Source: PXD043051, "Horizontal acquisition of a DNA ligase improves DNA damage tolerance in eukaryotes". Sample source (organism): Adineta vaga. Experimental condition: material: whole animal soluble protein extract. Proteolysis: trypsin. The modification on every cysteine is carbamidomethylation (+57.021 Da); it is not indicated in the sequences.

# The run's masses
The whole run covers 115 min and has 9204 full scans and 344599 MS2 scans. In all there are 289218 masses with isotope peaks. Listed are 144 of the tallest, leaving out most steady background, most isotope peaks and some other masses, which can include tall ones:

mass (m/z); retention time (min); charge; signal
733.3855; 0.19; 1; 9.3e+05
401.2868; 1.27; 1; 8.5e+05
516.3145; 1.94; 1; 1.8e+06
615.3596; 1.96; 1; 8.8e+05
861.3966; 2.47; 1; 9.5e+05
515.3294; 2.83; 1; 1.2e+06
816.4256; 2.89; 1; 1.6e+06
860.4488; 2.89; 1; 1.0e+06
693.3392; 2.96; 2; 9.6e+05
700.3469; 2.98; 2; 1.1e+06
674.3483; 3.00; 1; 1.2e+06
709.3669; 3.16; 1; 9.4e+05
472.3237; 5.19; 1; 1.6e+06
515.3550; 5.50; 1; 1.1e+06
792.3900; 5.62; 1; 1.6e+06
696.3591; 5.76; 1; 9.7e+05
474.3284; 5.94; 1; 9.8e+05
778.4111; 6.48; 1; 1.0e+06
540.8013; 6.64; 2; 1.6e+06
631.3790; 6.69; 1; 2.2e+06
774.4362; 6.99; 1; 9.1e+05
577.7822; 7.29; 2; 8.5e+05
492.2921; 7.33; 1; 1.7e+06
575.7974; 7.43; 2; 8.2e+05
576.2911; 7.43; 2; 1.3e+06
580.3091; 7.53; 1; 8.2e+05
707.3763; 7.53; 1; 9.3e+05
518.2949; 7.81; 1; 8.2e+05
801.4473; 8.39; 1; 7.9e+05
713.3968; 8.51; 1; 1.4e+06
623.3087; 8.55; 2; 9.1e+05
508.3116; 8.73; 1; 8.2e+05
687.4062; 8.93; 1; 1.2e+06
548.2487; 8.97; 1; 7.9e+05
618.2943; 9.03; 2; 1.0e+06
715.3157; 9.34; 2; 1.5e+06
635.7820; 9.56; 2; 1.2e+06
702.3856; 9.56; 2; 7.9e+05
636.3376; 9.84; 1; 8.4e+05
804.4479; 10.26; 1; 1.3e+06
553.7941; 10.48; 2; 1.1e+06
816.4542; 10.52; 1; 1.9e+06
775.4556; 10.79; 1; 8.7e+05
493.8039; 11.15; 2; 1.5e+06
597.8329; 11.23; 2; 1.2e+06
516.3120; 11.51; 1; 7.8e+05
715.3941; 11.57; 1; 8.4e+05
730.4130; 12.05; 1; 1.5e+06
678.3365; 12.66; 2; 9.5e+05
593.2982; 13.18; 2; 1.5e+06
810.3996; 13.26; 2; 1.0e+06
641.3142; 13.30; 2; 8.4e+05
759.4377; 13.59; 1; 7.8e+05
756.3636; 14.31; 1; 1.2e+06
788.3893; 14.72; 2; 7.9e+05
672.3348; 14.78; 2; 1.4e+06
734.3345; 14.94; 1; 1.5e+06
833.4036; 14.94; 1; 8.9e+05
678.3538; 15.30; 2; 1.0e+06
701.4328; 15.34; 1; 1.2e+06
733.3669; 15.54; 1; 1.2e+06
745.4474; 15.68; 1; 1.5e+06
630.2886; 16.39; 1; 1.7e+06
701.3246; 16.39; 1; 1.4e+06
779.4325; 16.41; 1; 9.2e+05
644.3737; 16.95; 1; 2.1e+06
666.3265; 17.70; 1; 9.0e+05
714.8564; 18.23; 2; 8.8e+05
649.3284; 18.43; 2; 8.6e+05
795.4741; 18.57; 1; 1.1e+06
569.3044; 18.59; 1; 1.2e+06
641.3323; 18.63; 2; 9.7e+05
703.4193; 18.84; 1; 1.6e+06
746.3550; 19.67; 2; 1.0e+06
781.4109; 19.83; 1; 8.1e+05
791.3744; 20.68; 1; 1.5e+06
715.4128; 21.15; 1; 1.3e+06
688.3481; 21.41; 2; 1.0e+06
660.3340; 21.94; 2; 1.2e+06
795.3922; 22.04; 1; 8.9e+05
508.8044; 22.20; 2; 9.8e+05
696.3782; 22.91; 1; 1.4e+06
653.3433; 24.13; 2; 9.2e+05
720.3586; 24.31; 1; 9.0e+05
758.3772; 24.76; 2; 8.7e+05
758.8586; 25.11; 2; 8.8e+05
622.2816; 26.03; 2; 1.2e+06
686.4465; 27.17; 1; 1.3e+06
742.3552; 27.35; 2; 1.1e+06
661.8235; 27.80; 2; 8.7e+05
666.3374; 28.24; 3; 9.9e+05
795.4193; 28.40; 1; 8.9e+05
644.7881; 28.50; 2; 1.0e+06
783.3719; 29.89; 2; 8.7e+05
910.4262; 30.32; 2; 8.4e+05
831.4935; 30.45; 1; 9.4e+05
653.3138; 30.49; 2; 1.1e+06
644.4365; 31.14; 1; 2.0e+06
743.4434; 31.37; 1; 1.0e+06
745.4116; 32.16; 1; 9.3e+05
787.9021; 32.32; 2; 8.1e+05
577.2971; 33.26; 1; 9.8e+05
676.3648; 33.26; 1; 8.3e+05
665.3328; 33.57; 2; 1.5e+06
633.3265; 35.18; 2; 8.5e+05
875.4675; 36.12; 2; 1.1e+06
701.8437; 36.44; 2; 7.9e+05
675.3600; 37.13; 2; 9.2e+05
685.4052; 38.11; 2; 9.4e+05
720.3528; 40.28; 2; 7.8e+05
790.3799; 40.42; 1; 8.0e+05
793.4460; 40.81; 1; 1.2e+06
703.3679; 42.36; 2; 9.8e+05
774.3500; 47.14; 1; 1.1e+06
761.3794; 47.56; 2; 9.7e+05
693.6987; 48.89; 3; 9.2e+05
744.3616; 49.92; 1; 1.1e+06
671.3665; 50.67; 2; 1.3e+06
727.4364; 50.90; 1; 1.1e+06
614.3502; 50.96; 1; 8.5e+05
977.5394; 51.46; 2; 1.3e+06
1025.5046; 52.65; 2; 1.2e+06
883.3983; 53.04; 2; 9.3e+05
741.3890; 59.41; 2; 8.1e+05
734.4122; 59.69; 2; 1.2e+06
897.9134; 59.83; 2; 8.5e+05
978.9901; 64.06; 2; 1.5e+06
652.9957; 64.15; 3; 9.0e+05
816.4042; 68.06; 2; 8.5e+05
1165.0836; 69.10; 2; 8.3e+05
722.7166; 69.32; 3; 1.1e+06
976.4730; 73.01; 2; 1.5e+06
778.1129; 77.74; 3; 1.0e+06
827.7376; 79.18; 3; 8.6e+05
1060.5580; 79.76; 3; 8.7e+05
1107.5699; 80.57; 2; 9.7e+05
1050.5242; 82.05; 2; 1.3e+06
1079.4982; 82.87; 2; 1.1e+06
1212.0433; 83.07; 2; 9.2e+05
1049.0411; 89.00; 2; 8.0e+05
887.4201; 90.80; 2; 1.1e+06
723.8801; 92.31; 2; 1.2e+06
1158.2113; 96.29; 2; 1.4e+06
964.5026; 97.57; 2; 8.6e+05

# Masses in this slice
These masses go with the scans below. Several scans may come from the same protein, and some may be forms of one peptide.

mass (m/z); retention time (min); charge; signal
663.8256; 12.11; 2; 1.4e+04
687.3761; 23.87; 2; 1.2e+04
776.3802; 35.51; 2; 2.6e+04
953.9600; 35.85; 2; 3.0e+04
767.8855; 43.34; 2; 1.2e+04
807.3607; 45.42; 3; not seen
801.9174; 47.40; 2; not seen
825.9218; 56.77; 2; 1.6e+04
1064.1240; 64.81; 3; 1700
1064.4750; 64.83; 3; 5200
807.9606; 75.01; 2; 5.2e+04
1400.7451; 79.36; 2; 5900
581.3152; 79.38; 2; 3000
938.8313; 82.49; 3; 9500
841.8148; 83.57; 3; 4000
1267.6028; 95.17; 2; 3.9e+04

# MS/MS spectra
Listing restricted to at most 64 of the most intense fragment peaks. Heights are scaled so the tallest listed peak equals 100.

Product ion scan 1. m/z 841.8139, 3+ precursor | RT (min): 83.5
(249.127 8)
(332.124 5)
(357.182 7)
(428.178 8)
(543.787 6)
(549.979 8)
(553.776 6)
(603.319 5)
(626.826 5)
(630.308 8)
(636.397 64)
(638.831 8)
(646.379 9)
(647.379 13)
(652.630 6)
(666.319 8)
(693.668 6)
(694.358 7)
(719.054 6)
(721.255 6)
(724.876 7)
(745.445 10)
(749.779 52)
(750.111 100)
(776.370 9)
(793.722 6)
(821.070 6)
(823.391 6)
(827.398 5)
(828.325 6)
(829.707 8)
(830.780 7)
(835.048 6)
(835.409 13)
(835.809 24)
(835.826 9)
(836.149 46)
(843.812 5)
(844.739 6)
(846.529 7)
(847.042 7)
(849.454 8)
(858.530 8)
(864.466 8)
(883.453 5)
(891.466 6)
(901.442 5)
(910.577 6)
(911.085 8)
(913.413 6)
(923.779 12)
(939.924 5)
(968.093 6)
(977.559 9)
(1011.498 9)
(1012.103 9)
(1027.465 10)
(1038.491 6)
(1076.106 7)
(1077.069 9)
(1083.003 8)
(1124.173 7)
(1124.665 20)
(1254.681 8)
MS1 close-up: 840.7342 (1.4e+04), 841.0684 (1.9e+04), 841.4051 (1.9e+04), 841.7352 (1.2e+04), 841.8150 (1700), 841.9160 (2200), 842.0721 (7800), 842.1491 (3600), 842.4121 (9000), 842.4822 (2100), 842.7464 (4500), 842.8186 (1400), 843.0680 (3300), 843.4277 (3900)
Possible peptides: not identified

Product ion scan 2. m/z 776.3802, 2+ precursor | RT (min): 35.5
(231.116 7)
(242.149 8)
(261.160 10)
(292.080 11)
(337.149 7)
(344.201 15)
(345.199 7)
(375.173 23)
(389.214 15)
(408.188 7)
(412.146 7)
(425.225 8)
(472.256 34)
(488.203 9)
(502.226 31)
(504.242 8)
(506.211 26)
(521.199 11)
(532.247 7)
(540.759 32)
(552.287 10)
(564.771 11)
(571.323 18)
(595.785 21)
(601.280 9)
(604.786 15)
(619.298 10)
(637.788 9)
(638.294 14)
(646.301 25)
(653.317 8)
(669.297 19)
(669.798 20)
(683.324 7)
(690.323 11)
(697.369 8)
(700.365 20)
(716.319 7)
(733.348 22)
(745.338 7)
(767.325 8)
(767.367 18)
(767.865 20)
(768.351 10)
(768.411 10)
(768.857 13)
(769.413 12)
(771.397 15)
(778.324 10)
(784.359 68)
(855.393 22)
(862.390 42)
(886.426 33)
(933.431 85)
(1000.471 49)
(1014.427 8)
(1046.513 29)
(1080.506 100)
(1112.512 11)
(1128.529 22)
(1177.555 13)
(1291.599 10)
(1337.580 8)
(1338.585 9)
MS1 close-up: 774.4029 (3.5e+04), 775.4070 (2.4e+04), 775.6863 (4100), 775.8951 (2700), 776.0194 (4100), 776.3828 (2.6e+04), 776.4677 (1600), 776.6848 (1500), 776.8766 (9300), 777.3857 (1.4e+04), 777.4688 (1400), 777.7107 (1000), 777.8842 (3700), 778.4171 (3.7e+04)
Possible peptides:
1. VMLQPQAPGQPDDR	0.80
Protein: MSP domain-containing protein (IZO911_LOCUS8509, A0A818LLR6, Adineta steineri), if the peptide is right
Fragment annotation:
- 502.226: y4
- 784.359: y7
- 855.393: y8
- 1080.506: y10
- 540.759: y10(2+)
- 604.786: y11(2+)
- 231.116: b2
- 344.201: b3
- 472.256: b4
- 697.369: b6
- 768.411: b7
- 669.297: y6-18
- 767.325: y7-17
- 532.247: y10-17(2+)
- 595.785: y11-18(2+)
- 552.287: b5-17
- 767.865: precursor-17(2+)

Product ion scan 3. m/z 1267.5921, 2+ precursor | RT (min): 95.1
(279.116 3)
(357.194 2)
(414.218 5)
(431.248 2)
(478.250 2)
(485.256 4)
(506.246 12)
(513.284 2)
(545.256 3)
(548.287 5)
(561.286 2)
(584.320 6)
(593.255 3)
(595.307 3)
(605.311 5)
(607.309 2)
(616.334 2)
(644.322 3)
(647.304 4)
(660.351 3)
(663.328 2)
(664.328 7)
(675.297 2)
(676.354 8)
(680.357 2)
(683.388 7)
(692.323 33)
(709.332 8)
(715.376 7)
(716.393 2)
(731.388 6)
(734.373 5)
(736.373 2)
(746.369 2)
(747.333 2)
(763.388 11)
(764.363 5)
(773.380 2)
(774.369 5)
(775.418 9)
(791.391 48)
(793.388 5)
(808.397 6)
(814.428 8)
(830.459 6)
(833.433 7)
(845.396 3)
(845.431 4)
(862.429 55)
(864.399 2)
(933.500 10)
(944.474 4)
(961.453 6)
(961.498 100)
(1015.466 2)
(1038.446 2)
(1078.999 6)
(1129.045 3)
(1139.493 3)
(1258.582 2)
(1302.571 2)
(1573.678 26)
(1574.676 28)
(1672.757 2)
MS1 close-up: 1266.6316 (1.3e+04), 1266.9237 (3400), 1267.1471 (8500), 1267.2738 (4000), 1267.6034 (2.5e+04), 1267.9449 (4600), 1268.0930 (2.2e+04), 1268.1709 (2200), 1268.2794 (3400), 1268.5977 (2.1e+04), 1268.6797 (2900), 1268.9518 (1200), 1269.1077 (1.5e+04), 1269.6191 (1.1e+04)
Possible peptides:
1. FMVQWVAVP(+15.99)ASYTDDVDNFWK	0.99
Protein: MSP domain-containing protein (IZO911_LOCUS8509, A0A818LLR6, Adineta steineri)
Fragment annotation:
- 709.332: y5
- 808.397: y6
- 1038.446: y8
- 1139.493: y9
- 1302.571: y10
- 1573.678: y13
- 1672.757: y14
- 1078.999: y18(2+)
- 279.116: b2
- 506.246: b4
- 692.323: b5
- 791.391: b6
- 862.429: b7
- 961.498: b8
- 675.297: b5-17
- 773.380: b6-18
- 774.369: b6-17
- 845.396: b7-17
- 944.474: b8-17
- 478.250: a4
- 664.328: a5
- 933.500: a8
- 1258.582: precursor-18(2+)
- 357.194: internal-WVA
- 513.284: internal-VQWV
- 545.256: internal-MVQW
- 1574.676: y13 M+1

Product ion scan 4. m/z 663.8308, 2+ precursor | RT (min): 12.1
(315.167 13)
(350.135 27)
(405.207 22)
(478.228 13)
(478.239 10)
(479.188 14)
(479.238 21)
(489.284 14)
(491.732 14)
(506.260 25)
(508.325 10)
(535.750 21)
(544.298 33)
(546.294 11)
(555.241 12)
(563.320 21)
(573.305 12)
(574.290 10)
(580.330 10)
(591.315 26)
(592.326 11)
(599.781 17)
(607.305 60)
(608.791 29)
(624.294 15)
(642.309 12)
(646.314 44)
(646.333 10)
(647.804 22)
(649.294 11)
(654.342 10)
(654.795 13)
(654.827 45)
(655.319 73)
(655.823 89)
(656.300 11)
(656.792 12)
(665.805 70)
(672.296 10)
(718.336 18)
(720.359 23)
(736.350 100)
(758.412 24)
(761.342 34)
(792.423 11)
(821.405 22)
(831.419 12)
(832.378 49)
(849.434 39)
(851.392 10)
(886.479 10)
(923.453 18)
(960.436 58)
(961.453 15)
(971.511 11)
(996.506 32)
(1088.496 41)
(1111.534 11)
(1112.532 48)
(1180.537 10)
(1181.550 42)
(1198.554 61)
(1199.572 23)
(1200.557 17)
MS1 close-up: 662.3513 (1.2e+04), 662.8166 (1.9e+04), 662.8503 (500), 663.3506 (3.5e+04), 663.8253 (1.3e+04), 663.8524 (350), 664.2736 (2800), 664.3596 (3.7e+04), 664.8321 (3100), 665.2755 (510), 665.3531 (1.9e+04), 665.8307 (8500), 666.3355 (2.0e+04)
Possible peptides:
1. KSDFIETTSGNK	0.99
Protein: Dynactin subunit 5 (BJG266_LOCUS186, A0A813YBD0, Adineta steineri)
Fragment annotation:
- 405.207: y4
- 506.260: y5
- 607.305: y6
- 736.350: y7
- 849.434: y8
- 996.506: y9
- 1111.534: y10
- 1198.554: y11
- 599.781: y11(2+)
- 478.228: b4
- 591.315: b5
- 720.359: b6
- 821.405: b7
- 1180.537: b11
- 718.336: y7-18
- 831.419: y8-18
- 1181.550: y11-17
- 573.305: b5-18
- 574.290: b5-17
- 563.320: a5
- 654.827: precursor-18(2+)
- 655.319: precursor-17(2+)
- 350.135: internal-SDF
- 655.823: precursor-17(2+) M+1

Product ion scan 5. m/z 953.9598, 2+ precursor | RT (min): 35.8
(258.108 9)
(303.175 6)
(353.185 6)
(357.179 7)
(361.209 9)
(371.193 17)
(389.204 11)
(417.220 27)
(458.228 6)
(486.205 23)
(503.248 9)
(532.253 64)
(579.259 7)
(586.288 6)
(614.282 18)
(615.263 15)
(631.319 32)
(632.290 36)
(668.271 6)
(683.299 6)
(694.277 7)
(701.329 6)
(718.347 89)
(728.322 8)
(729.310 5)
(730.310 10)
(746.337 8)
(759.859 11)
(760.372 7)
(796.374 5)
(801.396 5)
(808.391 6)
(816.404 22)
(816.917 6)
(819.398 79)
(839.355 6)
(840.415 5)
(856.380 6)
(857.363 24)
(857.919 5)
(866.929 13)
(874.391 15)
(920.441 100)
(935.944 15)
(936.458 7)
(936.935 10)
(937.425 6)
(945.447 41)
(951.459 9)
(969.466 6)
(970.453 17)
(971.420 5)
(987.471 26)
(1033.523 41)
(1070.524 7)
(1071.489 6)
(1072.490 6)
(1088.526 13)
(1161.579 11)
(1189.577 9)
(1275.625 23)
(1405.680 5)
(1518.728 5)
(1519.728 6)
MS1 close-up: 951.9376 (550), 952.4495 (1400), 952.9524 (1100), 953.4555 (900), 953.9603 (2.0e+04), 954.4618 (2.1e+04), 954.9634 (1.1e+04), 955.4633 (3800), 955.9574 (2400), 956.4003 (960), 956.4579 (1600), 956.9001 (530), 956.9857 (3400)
Possible peptides: not identified

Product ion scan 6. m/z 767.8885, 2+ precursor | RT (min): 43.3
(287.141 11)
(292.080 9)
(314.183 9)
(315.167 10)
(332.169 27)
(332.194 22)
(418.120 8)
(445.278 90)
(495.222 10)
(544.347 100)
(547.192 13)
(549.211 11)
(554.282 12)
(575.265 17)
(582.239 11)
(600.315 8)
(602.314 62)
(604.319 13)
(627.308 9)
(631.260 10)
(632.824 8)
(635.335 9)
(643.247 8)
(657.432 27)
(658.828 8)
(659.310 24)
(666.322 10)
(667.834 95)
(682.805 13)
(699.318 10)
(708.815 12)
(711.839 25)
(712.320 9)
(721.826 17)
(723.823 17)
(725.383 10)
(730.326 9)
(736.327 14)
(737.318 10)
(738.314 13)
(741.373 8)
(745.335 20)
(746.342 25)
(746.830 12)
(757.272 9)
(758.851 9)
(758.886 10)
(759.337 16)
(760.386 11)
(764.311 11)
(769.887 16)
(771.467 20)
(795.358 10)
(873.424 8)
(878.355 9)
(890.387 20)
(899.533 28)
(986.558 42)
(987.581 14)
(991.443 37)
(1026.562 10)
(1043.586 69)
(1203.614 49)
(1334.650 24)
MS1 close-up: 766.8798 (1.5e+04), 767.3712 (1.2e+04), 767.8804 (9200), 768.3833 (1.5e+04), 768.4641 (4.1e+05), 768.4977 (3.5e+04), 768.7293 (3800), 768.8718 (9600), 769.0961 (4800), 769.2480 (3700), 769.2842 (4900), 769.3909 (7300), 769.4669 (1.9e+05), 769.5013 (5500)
Possible peptides:
1. SIMCGSQNIVLQGK	0.99
Protein: Dynactin subunit 5 (BJG266_LOCUS186, A0A813YBD0, Adineta steineri)
Fragment annotation:
- 332.194: y3
- 445.278: y4
- 544.347: y5
- 657.432: y6
- 771.467: y7
- 899.533: y8
- 986.558: y9
- 1043.586: y10
- 1203.614: y11
- 602.314: y11(2+)
- 1334.650: y12
- 667.834: y12(2+)
- 332.169: b3
- 549.211: b5
- 764.311: b7
- 878.355: b8
- 991.443: b9
- 314.183: y3-18
- 315.167: y3-17
- 1026.562: y10-17
- 658.828: y12-18(2+)
- 659.310: y12-17(2+)
- 758.886: precursor-18(2+)
- 292.080: internal-MC

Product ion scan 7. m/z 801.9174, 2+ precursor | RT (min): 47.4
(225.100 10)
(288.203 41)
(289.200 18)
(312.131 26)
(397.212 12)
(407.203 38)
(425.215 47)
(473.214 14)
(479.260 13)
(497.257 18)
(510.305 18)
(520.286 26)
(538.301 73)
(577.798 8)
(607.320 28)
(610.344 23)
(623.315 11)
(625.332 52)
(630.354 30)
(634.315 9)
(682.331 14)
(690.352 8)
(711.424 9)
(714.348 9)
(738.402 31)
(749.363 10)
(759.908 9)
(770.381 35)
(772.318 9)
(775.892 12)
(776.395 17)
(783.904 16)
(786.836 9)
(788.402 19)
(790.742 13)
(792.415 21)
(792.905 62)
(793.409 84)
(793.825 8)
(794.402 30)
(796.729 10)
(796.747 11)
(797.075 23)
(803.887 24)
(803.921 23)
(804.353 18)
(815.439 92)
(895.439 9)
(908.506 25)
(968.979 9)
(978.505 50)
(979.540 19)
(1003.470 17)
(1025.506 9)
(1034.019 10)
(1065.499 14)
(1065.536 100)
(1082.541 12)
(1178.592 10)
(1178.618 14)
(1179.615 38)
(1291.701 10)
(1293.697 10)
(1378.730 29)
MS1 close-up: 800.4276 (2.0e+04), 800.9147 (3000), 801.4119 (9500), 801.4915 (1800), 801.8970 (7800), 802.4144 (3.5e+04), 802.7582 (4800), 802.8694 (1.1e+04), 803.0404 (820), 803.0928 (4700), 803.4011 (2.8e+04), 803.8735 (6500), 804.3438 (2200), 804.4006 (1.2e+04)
Possible peptides: unidentified

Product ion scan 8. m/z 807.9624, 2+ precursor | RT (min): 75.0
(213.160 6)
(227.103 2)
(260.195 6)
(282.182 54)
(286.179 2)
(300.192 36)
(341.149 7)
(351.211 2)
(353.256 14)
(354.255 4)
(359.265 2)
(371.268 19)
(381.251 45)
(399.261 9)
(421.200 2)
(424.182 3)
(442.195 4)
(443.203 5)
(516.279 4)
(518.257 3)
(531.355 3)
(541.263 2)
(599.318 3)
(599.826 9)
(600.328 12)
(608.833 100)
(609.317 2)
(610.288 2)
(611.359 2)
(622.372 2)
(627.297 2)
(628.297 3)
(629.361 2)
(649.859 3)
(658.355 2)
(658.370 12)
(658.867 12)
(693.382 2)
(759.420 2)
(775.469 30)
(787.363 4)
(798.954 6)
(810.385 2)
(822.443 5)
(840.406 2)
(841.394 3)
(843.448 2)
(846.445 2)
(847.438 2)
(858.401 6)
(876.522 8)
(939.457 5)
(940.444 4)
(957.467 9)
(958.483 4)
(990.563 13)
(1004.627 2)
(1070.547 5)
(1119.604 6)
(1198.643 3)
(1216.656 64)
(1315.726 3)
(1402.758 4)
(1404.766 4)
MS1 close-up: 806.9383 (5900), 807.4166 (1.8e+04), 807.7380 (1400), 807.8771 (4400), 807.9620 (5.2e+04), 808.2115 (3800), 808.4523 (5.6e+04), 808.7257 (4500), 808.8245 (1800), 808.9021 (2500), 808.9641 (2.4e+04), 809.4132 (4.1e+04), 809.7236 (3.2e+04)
Possible peptides:
1. VLSVPENTPFTAVLK	0.99
Protein: Ubiquitin-fold modifier 1 (EDS130_LOCUS31279, A0A815EQR3, Adineta ricciae)
Fragment annotation:
- 260.195: y2
- 359.265: y3
- 531.355: y5
- 775.469: y7
- 876.522: y8
- 990.563: y9
- 1119.604: y10
- 1216.656: y11
- 608.833: y11(2+)
- 1315.726: y12
- 658.370: y12(2+)
- 1402.758: y13
- 213.160: b2
- 300.192: b3
- 399.261: b4
- 1198.643: y11-18
- 599.826: y11-18(2+)
- 649.859: y12-17(2+)
- 282.182: b3-18
- 381.251: b4-18
- 822.443: b8-18
- 371.268: a4
- 798.954: precursor-18(2+)
- 227.103: internal-PE
- 341.149: internal-PEN
- 442.195: internal-PENT
- 516.279: internal-PFTAV
- 629.361: internal-PFTAVL
- 600.328: y11-18(2+) M+1
- 658.867: y12(2+) M+1

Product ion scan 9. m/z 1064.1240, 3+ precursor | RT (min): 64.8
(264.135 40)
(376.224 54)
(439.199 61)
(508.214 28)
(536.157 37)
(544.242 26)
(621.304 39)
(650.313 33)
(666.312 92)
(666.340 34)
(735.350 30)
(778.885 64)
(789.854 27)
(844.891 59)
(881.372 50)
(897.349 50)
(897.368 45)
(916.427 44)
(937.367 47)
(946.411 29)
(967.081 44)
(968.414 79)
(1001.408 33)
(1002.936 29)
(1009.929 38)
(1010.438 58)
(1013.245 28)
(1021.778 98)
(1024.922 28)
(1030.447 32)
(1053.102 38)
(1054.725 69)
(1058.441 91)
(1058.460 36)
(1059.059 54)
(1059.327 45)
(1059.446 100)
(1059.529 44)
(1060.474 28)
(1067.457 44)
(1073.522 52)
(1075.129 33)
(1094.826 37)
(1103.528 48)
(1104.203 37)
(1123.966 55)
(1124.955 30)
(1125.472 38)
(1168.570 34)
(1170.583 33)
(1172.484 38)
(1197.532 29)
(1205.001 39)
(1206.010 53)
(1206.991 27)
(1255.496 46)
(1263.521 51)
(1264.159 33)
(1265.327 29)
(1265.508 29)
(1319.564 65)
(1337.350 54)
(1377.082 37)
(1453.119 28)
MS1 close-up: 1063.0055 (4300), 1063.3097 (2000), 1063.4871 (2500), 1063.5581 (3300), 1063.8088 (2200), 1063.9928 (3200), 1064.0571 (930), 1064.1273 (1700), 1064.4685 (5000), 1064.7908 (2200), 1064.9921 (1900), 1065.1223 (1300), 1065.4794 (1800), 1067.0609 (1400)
Possible peptides:
1. AGFYNLDYNNPQGCQACDCHPYGIIDK	0.45
Protein: Laminin subunit beta-1 (OXD698_LOCUS22124, A0A819FJN1, Adineta steineri), if the peptide is right
Fragment annotation:
- 897.368: y15(2+)
- 1009.929: y17(2+)
- 1123.966: y19(2+)
- 1319.564: y22(2+)
- 439.199: b4
- 666.312: b6
- 1058.460: b9
- 1172.484: b10
- 1001.408: y17-17(2+)
- 1058.441: precursor-17(3+)
- 1010.438: y17(2+) M+1

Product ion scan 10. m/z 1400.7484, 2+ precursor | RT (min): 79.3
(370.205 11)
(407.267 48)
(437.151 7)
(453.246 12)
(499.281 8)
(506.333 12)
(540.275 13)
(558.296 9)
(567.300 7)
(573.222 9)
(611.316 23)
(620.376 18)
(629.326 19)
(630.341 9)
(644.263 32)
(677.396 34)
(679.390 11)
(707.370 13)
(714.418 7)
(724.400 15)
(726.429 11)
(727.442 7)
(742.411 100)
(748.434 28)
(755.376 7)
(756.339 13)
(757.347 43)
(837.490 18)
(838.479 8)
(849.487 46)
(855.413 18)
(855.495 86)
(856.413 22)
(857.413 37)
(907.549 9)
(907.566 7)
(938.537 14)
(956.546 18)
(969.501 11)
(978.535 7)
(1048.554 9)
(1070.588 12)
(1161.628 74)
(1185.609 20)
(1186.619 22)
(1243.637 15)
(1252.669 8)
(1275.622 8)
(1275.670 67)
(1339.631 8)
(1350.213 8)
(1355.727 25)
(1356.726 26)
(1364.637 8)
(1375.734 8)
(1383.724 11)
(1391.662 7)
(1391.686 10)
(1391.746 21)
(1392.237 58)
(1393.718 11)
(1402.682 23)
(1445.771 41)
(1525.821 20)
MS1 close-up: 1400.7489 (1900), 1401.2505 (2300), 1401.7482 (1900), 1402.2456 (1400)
Possible peptides:
1. VQAATSAIITNDGIGINPSQTAGNVFLK	0.99
Protein: Ubiquitin-fold modifier 1 (EDS130_LOCUS31279, A0A815EQR3, Adineta ricciae)
Fragment annotation:
- 407.267: y3
- 506.333: y4
- 620.376: y5
- 677.396: y6
- 748.434: y7
- 849.487: y8
- 1161.628: y11
- 1275.670: y12
- 1445.771: y14
- 370.205: b4
- 558.296: b6
- 629.326: b7
- 742.411: b8
- 855.495: b9
- 956.546: b10
- 1070.588: b11
- 1185.609: b12
- 1355.727: b14
- 1525.821: b16
- 453.246: b5-18
- 540.275: b6-18
- 611.316: b7-18
- 724.400: b8-18
- 837.490: b9-18
- 838.479: b9-17
- 938.537: b10-18
- 714.418: a8
- 1391.746: precursor-18(2+)
- 1392.237: precursor-17(2+)
- 1186.619: b12 M+1
- 1356.726: b14 M+1

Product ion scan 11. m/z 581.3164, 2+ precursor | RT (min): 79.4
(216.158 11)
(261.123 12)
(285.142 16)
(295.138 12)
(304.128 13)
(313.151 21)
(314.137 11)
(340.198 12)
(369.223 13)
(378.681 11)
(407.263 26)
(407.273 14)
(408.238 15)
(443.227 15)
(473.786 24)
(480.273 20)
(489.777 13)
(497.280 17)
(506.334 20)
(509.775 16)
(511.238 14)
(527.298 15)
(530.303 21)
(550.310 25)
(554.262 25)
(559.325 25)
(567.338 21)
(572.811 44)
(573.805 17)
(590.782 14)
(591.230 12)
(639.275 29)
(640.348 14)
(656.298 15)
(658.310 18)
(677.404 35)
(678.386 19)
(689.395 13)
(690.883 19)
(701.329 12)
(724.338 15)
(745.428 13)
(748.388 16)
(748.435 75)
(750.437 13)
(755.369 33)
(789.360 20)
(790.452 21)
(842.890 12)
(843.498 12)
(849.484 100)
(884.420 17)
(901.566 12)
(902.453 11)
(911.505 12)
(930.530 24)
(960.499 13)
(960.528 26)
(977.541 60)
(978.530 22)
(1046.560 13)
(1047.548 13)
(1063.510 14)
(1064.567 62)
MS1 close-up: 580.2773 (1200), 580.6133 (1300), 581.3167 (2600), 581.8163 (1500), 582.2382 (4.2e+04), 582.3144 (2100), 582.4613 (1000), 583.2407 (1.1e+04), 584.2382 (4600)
Against scan 10, the neutral mass is about 1638.86 Da lighter. The two peak together, so the shorter may have broken off the longer in the ion source. Shared peaks include that scan's y3, y4, y6, y7 and y8.
Possible peptides:
1. PSQTAGNVFLK	0.99
Protein: Ubiquitin-fold modifier 1 (EDS130_LOCUS31279, A0A815EQR3, Adineta ricciae)
Fragment annotation:
- 407.263: y3
- 506.334: y4
- 677.404: y6
- 748.435: y7
- 849.484: y8
- 977.541: y9
- 1064.567: y10
- 313.151: b3
- 656.298: b7
- 755.369: b8
- 960.528: y9-17
- 480.273: y9-18(2+)
- 1046.560: y10-18
- 1047.548: y10-17
- 295.138: b3-18
- 639.275: b7-17
- 884.420: b9-18
- 572.811: precursor-17(2+)

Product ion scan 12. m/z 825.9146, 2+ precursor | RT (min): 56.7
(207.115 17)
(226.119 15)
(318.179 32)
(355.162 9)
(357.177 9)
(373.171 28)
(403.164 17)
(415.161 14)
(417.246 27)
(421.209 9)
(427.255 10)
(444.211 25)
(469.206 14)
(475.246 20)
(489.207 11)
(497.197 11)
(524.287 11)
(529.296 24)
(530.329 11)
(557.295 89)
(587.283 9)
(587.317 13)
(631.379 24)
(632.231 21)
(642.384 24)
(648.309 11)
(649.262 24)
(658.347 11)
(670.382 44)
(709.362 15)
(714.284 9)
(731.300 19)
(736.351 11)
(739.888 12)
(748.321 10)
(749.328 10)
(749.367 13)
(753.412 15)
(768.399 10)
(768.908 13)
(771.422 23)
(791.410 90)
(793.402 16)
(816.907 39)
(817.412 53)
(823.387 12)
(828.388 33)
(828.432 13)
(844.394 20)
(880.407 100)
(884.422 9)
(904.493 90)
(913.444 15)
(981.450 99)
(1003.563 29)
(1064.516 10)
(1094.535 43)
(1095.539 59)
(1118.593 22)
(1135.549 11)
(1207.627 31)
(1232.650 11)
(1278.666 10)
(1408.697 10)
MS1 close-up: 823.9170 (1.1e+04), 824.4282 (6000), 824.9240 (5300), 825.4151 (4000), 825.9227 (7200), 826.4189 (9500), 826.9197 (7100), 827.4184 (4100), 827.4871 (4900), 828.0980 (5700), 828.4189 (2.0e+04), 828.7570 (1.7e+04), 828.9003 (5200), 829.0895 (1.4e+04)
Possible peptides:
1. DKEALLTGS(+27.99)FNNWK	0.55
Protein: 5'-AMP-activated protein kinase subunit beta-1 (XAT740_LOCUS29129, A0A815E3F4, Adineta ricciae), if the peptide is right
Fragment annotation:
- 823.387: y6
- 880.407: y7
- 981.450: y8
- 1094.535: y9
- 1207.627: y10
- 1278.666: y11
- 768.399: y13(2+)
- 373.171: b3
- 444.211: b4
- 557.295: b5
- 670.382: b6
- 771.422: b7
- 828.432: b8
- 226.119: b2-18
- 355.162: b3-18
- 753.412: b7-18
- 642.384: a6
- 816.907: precursor-18(2+)
- 817.412: precursor-17(2+)
- 427.255: internal-EALL
- 768.908: y13(2+) M+1
- 1095.539: y9 M+1

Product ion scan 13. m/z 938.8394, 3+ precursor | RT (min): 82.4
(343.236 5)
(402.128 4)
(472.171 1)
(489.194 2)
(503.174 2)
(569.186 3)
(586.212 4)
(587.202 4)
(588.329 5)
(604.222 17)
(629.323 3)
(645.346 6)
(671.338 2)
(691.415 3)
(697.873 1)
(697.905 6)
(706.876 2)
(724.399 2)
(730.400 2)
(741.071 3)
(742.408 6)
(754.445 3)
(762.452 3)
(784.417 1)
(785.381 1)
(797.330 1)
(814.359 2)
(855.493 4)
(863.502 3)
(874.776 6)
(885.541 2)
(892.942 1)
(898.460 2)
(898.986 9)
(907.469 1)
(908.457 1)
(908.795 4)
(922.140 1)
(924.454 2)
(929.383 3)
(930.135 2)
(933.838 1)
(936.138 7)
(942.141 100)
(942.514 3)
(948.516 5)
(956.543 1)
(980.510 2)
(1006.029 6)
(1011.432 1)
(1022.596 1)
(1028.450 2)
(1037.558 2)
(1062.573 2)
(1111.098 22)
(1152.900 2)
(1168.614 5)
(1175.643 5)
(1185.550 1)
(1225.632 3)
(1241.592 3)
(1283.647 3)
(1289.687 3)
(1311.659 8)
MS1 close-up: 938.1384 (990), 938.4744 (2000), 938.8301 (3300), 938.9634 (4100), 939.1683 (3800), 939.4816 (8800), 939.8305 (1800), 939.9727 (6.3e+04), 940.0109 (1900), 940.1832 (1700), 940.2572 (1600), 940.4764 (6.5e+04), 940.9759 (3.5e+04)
Possible peptides: unidentified

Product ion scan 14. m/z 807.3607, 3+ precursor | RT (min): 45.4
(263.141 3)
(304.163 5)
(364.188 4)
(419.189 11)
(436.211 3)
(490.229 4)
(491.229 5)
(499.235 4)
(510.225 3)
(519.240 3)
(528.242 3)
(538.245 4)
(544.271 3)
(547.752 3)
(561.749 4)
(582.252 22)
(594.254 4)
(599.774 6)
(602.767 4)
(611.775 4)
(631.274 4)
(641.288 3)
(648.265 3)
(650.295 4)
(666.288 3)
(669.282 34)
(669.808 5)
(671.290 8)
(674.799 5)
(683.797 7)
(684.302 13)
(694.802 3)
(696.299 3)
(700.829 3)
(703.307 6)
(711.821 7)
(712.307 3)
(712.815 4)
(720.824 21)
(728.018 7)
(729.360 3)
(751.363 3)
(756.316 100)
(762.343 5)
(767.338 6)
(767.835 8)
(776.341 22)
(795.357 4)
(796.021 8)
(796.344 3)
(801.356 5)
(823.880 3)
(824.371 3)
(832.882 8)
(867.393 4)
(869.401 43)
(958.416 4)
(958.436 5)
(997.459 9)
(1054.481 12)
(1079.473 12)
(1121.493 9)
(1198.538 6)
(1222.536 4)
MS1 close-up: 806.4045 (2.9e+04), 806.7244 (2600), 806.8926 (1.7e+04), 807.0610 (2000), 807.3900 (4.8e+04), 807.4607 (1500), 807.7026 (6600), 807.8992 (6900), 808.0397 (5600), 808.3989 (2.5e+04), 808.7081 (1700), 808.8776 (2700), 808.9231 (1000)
Possible peptides: no peptide assigned

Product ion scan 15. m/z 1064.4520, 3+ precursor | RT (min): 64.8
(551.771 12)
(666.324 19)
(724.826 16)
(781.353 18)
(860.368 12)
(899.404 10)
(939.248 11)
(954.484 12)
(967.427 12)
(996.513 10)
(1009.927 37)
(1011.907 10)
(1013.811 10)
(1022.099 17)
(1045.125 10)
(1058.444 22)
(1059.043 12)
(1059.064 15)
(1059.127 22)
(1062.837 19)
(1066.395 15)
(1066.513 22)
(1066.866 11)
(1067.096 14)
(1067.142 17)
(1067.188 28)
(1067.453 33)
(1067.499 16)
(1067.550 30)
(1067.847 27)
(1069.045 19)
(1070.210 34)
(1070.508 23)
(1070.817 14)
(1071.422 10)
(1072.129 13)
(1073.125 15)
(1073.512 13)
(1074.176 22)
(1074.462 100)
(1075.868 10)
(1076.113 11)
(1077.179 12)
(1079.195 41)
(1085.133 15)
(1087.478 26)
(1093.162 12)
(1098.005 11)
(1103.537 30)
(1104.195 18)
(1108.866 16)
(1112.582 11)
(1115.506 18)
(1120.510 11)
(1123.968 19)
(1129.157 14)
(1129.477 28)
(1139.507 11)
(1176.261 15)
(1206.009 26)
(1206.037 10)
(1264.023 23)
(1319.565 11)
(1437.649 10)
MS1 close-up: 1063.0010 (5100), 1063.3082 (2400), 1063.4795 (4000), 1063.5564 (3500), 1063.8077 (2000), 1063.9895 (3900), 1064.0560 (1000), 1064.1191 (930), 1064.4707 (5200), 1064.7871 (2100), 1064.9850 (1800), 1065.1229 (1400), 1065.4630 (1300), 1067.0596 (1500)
Possible peptides:
1. AGFYNLDYNNPQGCQACDCHPYGIIDK with an M+1 precursor	0.65
2. AGFYNLDYNN(+0.98)PQGCQACDCHPYGIIDK	0.20
Either deamidation, or the instrument picked a heavier isotope.
Protein: Laminin subunit beta-1 (OXD698_LOCUS22124, A0A819FJN1, Adineta steineri), if the peptide is right
Fragment annotation, assuming the first:
- 551.771: y9(2+)
- 724.826: y12(2+)
- 1009.927: y17(2+)
- 1123.968: y19(2+)
- 1319.565: y22(2+)
- 666.324: b6
- 781.353: b7
- 1058.444: b9

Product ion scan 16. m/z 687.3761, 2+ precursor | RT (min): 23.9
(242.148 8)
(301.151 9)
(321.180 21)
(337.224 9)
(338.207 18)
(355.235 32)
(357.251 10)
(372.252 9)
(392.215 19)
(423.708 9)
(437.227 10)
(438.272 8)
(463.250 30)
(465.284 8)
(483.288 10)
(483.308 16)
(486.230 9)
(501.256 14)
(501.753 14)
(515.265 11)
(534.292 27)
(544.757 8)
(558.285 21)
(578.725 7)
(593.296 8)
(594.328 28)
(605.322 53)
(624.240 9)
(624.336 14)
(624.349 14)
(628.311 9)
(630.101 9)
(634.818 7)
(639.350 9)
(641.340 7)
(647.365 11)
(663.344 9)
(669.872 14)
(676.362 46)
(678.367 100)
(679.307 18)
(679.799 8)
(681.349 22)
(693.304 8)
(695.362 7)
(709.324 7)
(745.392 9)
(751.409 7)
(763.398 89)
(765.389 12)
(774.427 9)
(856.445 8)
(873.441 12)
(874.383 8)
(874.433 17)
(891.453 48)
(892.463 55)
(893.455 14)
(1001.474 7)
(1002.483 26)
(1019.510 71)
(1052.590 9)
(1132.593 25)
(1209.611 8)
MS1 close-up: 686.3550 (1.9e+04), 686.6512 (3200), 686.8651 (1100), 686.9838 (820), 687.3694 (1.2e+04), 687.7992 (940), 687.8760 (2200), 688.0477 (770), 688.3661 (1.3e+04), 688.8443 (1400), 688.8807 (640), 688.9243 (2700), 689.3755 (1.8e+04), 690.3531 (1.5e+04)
Possible peptides:
1. QLIQQSAAAAASSK	0.99
Protein: BRCT domain-containing protein (IZO911_LOCUS19820, A0A814TMY3, Adineta steineri)
Fragment annotation:
- 321.180: y3
- 392.215: y4
- 463.250: y5
- 534.292: y6
- 605.322: y7
- 676.362: y8
- 763.398: y9
- 891.453: y10
- 1019.510: y11
- 1132.593: y12
- 242.148: b2
- 355.235: b3
- 483.288: b4
- 745.392: y9-18
- 873.441: y10-18
- 874.433: y10-17
- 437.227: y10-18(2+)
- 1002.483: y11-17
- 501.256: y11-18(2+)
- 501.753: y11-17(2+)
- 558.285: y12-17(2+)
- 337.224: b3-18
- 338.207: b3-17
- 465.284: b4-18
- 594.328: b5-17
- 681.349: b6-17
- 751.409: b7-18
- 1209.611: b13-18
- 678.367: precursor-18(2+)
- 301.151: internal-SAAA
- 892.463: y10 M+1

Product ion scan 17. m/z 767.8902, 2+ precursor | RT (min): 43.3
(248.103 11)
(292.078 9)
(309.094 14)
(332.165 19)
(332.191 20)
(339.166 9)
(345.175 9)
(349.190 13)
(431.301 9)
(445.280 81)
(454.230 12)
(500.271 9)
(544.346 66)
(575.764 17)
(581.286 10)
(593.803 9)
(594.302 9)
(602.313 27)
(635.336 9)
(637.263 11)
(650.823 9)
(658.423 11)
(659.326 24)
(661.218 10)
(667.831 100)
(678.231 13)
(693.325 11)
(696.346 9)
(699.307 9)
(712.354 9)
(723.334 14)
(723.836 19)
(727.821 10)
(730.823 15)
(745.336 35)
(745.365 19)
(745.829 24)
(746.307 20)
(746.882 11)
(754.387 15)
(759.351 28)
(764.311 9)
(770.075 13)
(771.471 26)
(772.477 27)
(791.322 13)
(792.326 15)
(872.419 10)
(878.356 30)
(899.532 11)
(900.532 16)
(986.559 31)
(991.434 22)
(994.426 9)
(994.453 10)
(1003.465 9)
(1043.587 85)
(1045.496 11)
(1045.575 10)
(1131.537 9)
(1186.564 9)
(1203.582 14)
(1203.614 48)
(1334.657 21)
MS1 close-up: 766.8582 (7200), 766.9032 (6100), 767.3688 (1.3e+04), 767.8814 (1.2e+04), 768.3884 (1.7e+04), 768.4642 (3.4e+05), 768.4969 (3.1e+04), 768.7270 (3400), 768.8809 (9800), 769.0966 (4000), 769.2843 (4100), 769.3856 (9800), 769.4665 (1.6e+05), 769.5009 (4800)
Same precursor as scan 6 and at about the same time. Recurring here: that scan's y7, y8, y9, y10, y11, y11(2+), y12 and y12(2+).
Possible peptides:
1. SIMCGSQNIVLQGK	0.99
Protein: Dynactin subunit 5 (BJG266_LOCUS186, A0A813YBD0, Adineta steineri)
Fragment annotation:
- 332.191: y3
- 445.280: y4
- 544.346: y5
- 771.471: y7
- 899.532: y8
- 986.559: y9
- 1043.587: y10
- 1203.614: y11
- 602.313: y11(2+)
- 1334.657: y12
- 667.831: y12(2+)
- 332.165: b3
- 764.311: b7
- 878.356: b8
- 991.434: b9
- 1203.582: b11
- 593.803: y11-17(2+)
- 659.326: y12-17(2+)
- 746.307: b7-18
- 1186.564: b11-17
- 292.078: internal-MC
- 594.302: y11-17(2+) M+1

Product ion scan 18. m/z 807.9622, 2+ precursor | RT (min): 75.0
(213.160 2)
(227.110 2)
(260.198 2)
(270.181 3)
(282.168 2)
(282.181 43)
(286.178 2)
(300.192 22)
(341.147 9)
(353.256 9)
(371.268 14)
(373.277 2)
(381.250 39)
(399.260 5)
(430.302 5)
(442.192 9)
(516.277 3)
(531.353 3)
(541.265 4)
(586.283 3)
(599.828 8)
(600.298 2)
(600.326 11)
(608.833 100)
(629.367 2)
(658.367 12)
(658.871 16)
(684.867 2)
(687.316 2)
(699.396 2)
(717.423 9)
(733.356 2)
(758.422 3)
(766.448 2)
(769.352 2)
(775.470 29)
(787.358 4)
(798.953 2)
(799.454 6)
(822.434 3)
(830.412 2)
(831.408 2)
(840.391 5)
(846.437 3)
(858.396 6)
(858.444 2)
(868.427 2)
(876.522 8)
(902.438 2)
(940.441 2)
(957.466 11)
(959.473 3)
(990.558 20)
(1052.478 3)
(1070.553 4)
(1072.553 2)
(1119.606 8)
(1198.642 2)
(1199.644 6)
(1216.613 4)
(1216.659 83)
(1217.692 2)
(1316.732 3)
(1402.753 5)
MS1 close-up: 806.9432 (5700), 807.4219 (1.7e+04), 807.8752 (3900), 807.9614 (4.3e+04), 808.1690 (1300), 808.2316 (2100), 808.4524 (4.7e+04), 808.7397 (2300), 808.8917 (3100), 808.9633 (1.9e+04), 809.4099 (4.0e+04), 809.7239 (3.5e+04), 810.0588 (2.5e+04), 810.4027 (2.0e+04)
The same precursor as scan 8 and at about the same time. Shared peaks include scan 8's y7, y8, y9, y10, y11, y11(2+), y12(2+) and y13.
Possible peptides:
1. VLSVPENTPFTAVLK	0.99
Protein: Ubiquitin-fold modifier 1 (EDS130_LOCUS31279, A0A815EQR3, Adineta ricciae)
Fragment annotation:
- 260.198: y2
- 430.302: y4
- 531.353: y5
- 775.470: y7
- 876.522: y8
- 990.558: y9
- 1119.606: y10
- 1216.659: y11
- 608.833: y11(2+)
- 658.367: y12(2+)
- 1402.753: y13
- 758.422: y14(2+)
- 213.160: b2
- 300.192: b3
- 399.260: b4
- 1198.642: y11-18
- 1199.644: y11-17
- 599.828: y11-18(2+)
- 600.326: y11-17(2+)
- 282.181: b3-18
- 381.250: b4-18
- 822.434: b8-18
- 371.268: a4
- 798.953: precursor-18(2+)
- 799.454: precursor-17(2+)
- 341.147: internal-PEN
- 442.192: internal-PENT
- 629.367: internal-PFTAVL
- 658.871: y12(2+) M+1

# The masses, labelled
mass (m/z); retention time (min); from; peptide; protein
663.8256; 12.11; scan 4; KSDFIETTSGNK; Dynactin subunit 5 (A0A813YBD0)
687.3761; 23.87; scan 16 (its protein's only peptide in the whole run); QLIQQSAAAAASSK; BRCT domain-containing protein (A0A814TMY3) (rests on one peptide)
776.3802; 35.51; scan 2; VMLQPQAPGQPDDR (uncertain); MSP domain-containing protein (A0A818LLR6), if the peptide is right
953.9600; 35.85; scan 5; unknown; -
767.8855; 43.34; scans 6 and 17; SIMCGSQNIVLQGK; Dynactin subunit 5 (A0A813YBD0)
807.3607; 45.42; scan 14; unknown; -
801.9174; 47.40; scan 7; unknown; -
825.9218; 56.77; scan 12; DKEALLTGS(+27.99)FNNWK (uncertain); 5'-AMP-activated protein kinase subunit beta-1 (A0A815E3F4), if the peptide is right
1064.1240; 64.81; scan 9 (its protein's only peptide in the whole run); AGFYNLDYNNPQGCQACDCHPYGIIDK (only a guess); Laminin subunit beta-1 (A0A819FJN1), if the peptide is right (rests on one peptide)
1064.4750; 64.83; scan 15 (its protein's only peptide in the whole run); AGFYNLDYNNPQGCQACDCHPYGIIDK with an M+1 precursor (uncertain); Laminin subunit beta-1 (A0A819FJN1), if the peptide is right (rests on one peptide)
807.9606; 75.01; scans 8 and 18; VLSVPENTPFTAVLK; Ubiquitin-fold modifier 1 (A0A815EQR3)
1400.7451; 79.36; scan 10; VQAATSAIITNDGIGINPSQTAGNVFLK; Ubiquitin-fold modifier 1 (A0A815EQR3)
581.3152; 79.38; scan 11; PSQTAGNVFLK; Ubiquitin-fold modifier 1 (A0A815EQR3)
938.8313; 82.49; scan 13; unknown; -
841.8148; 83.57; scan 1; unknown; -
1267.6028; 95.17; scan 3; FMVQWVAVP(+15.99)ASYTDDVDNFWK; MSP domain-containing protein (A0A818LLR6)

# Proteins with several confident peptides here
- Scans 4, 6 and 17: 2 peptides of Dynactin subunit 5 (BJG266_LOCUS186, A0A813YBD0, Adineta steineri). These scans cover residues 10-21 and 26-39 of its 180 residues.
- Scans 8, 10, 11 and 18: 3 peptides of Ubiquitin-fold modifier 1 (EDS130_LOCUS31279, A0A815EQR3, Adineta ricciae). These scans cover residues 33-47 and 55-82 of its 102 residues.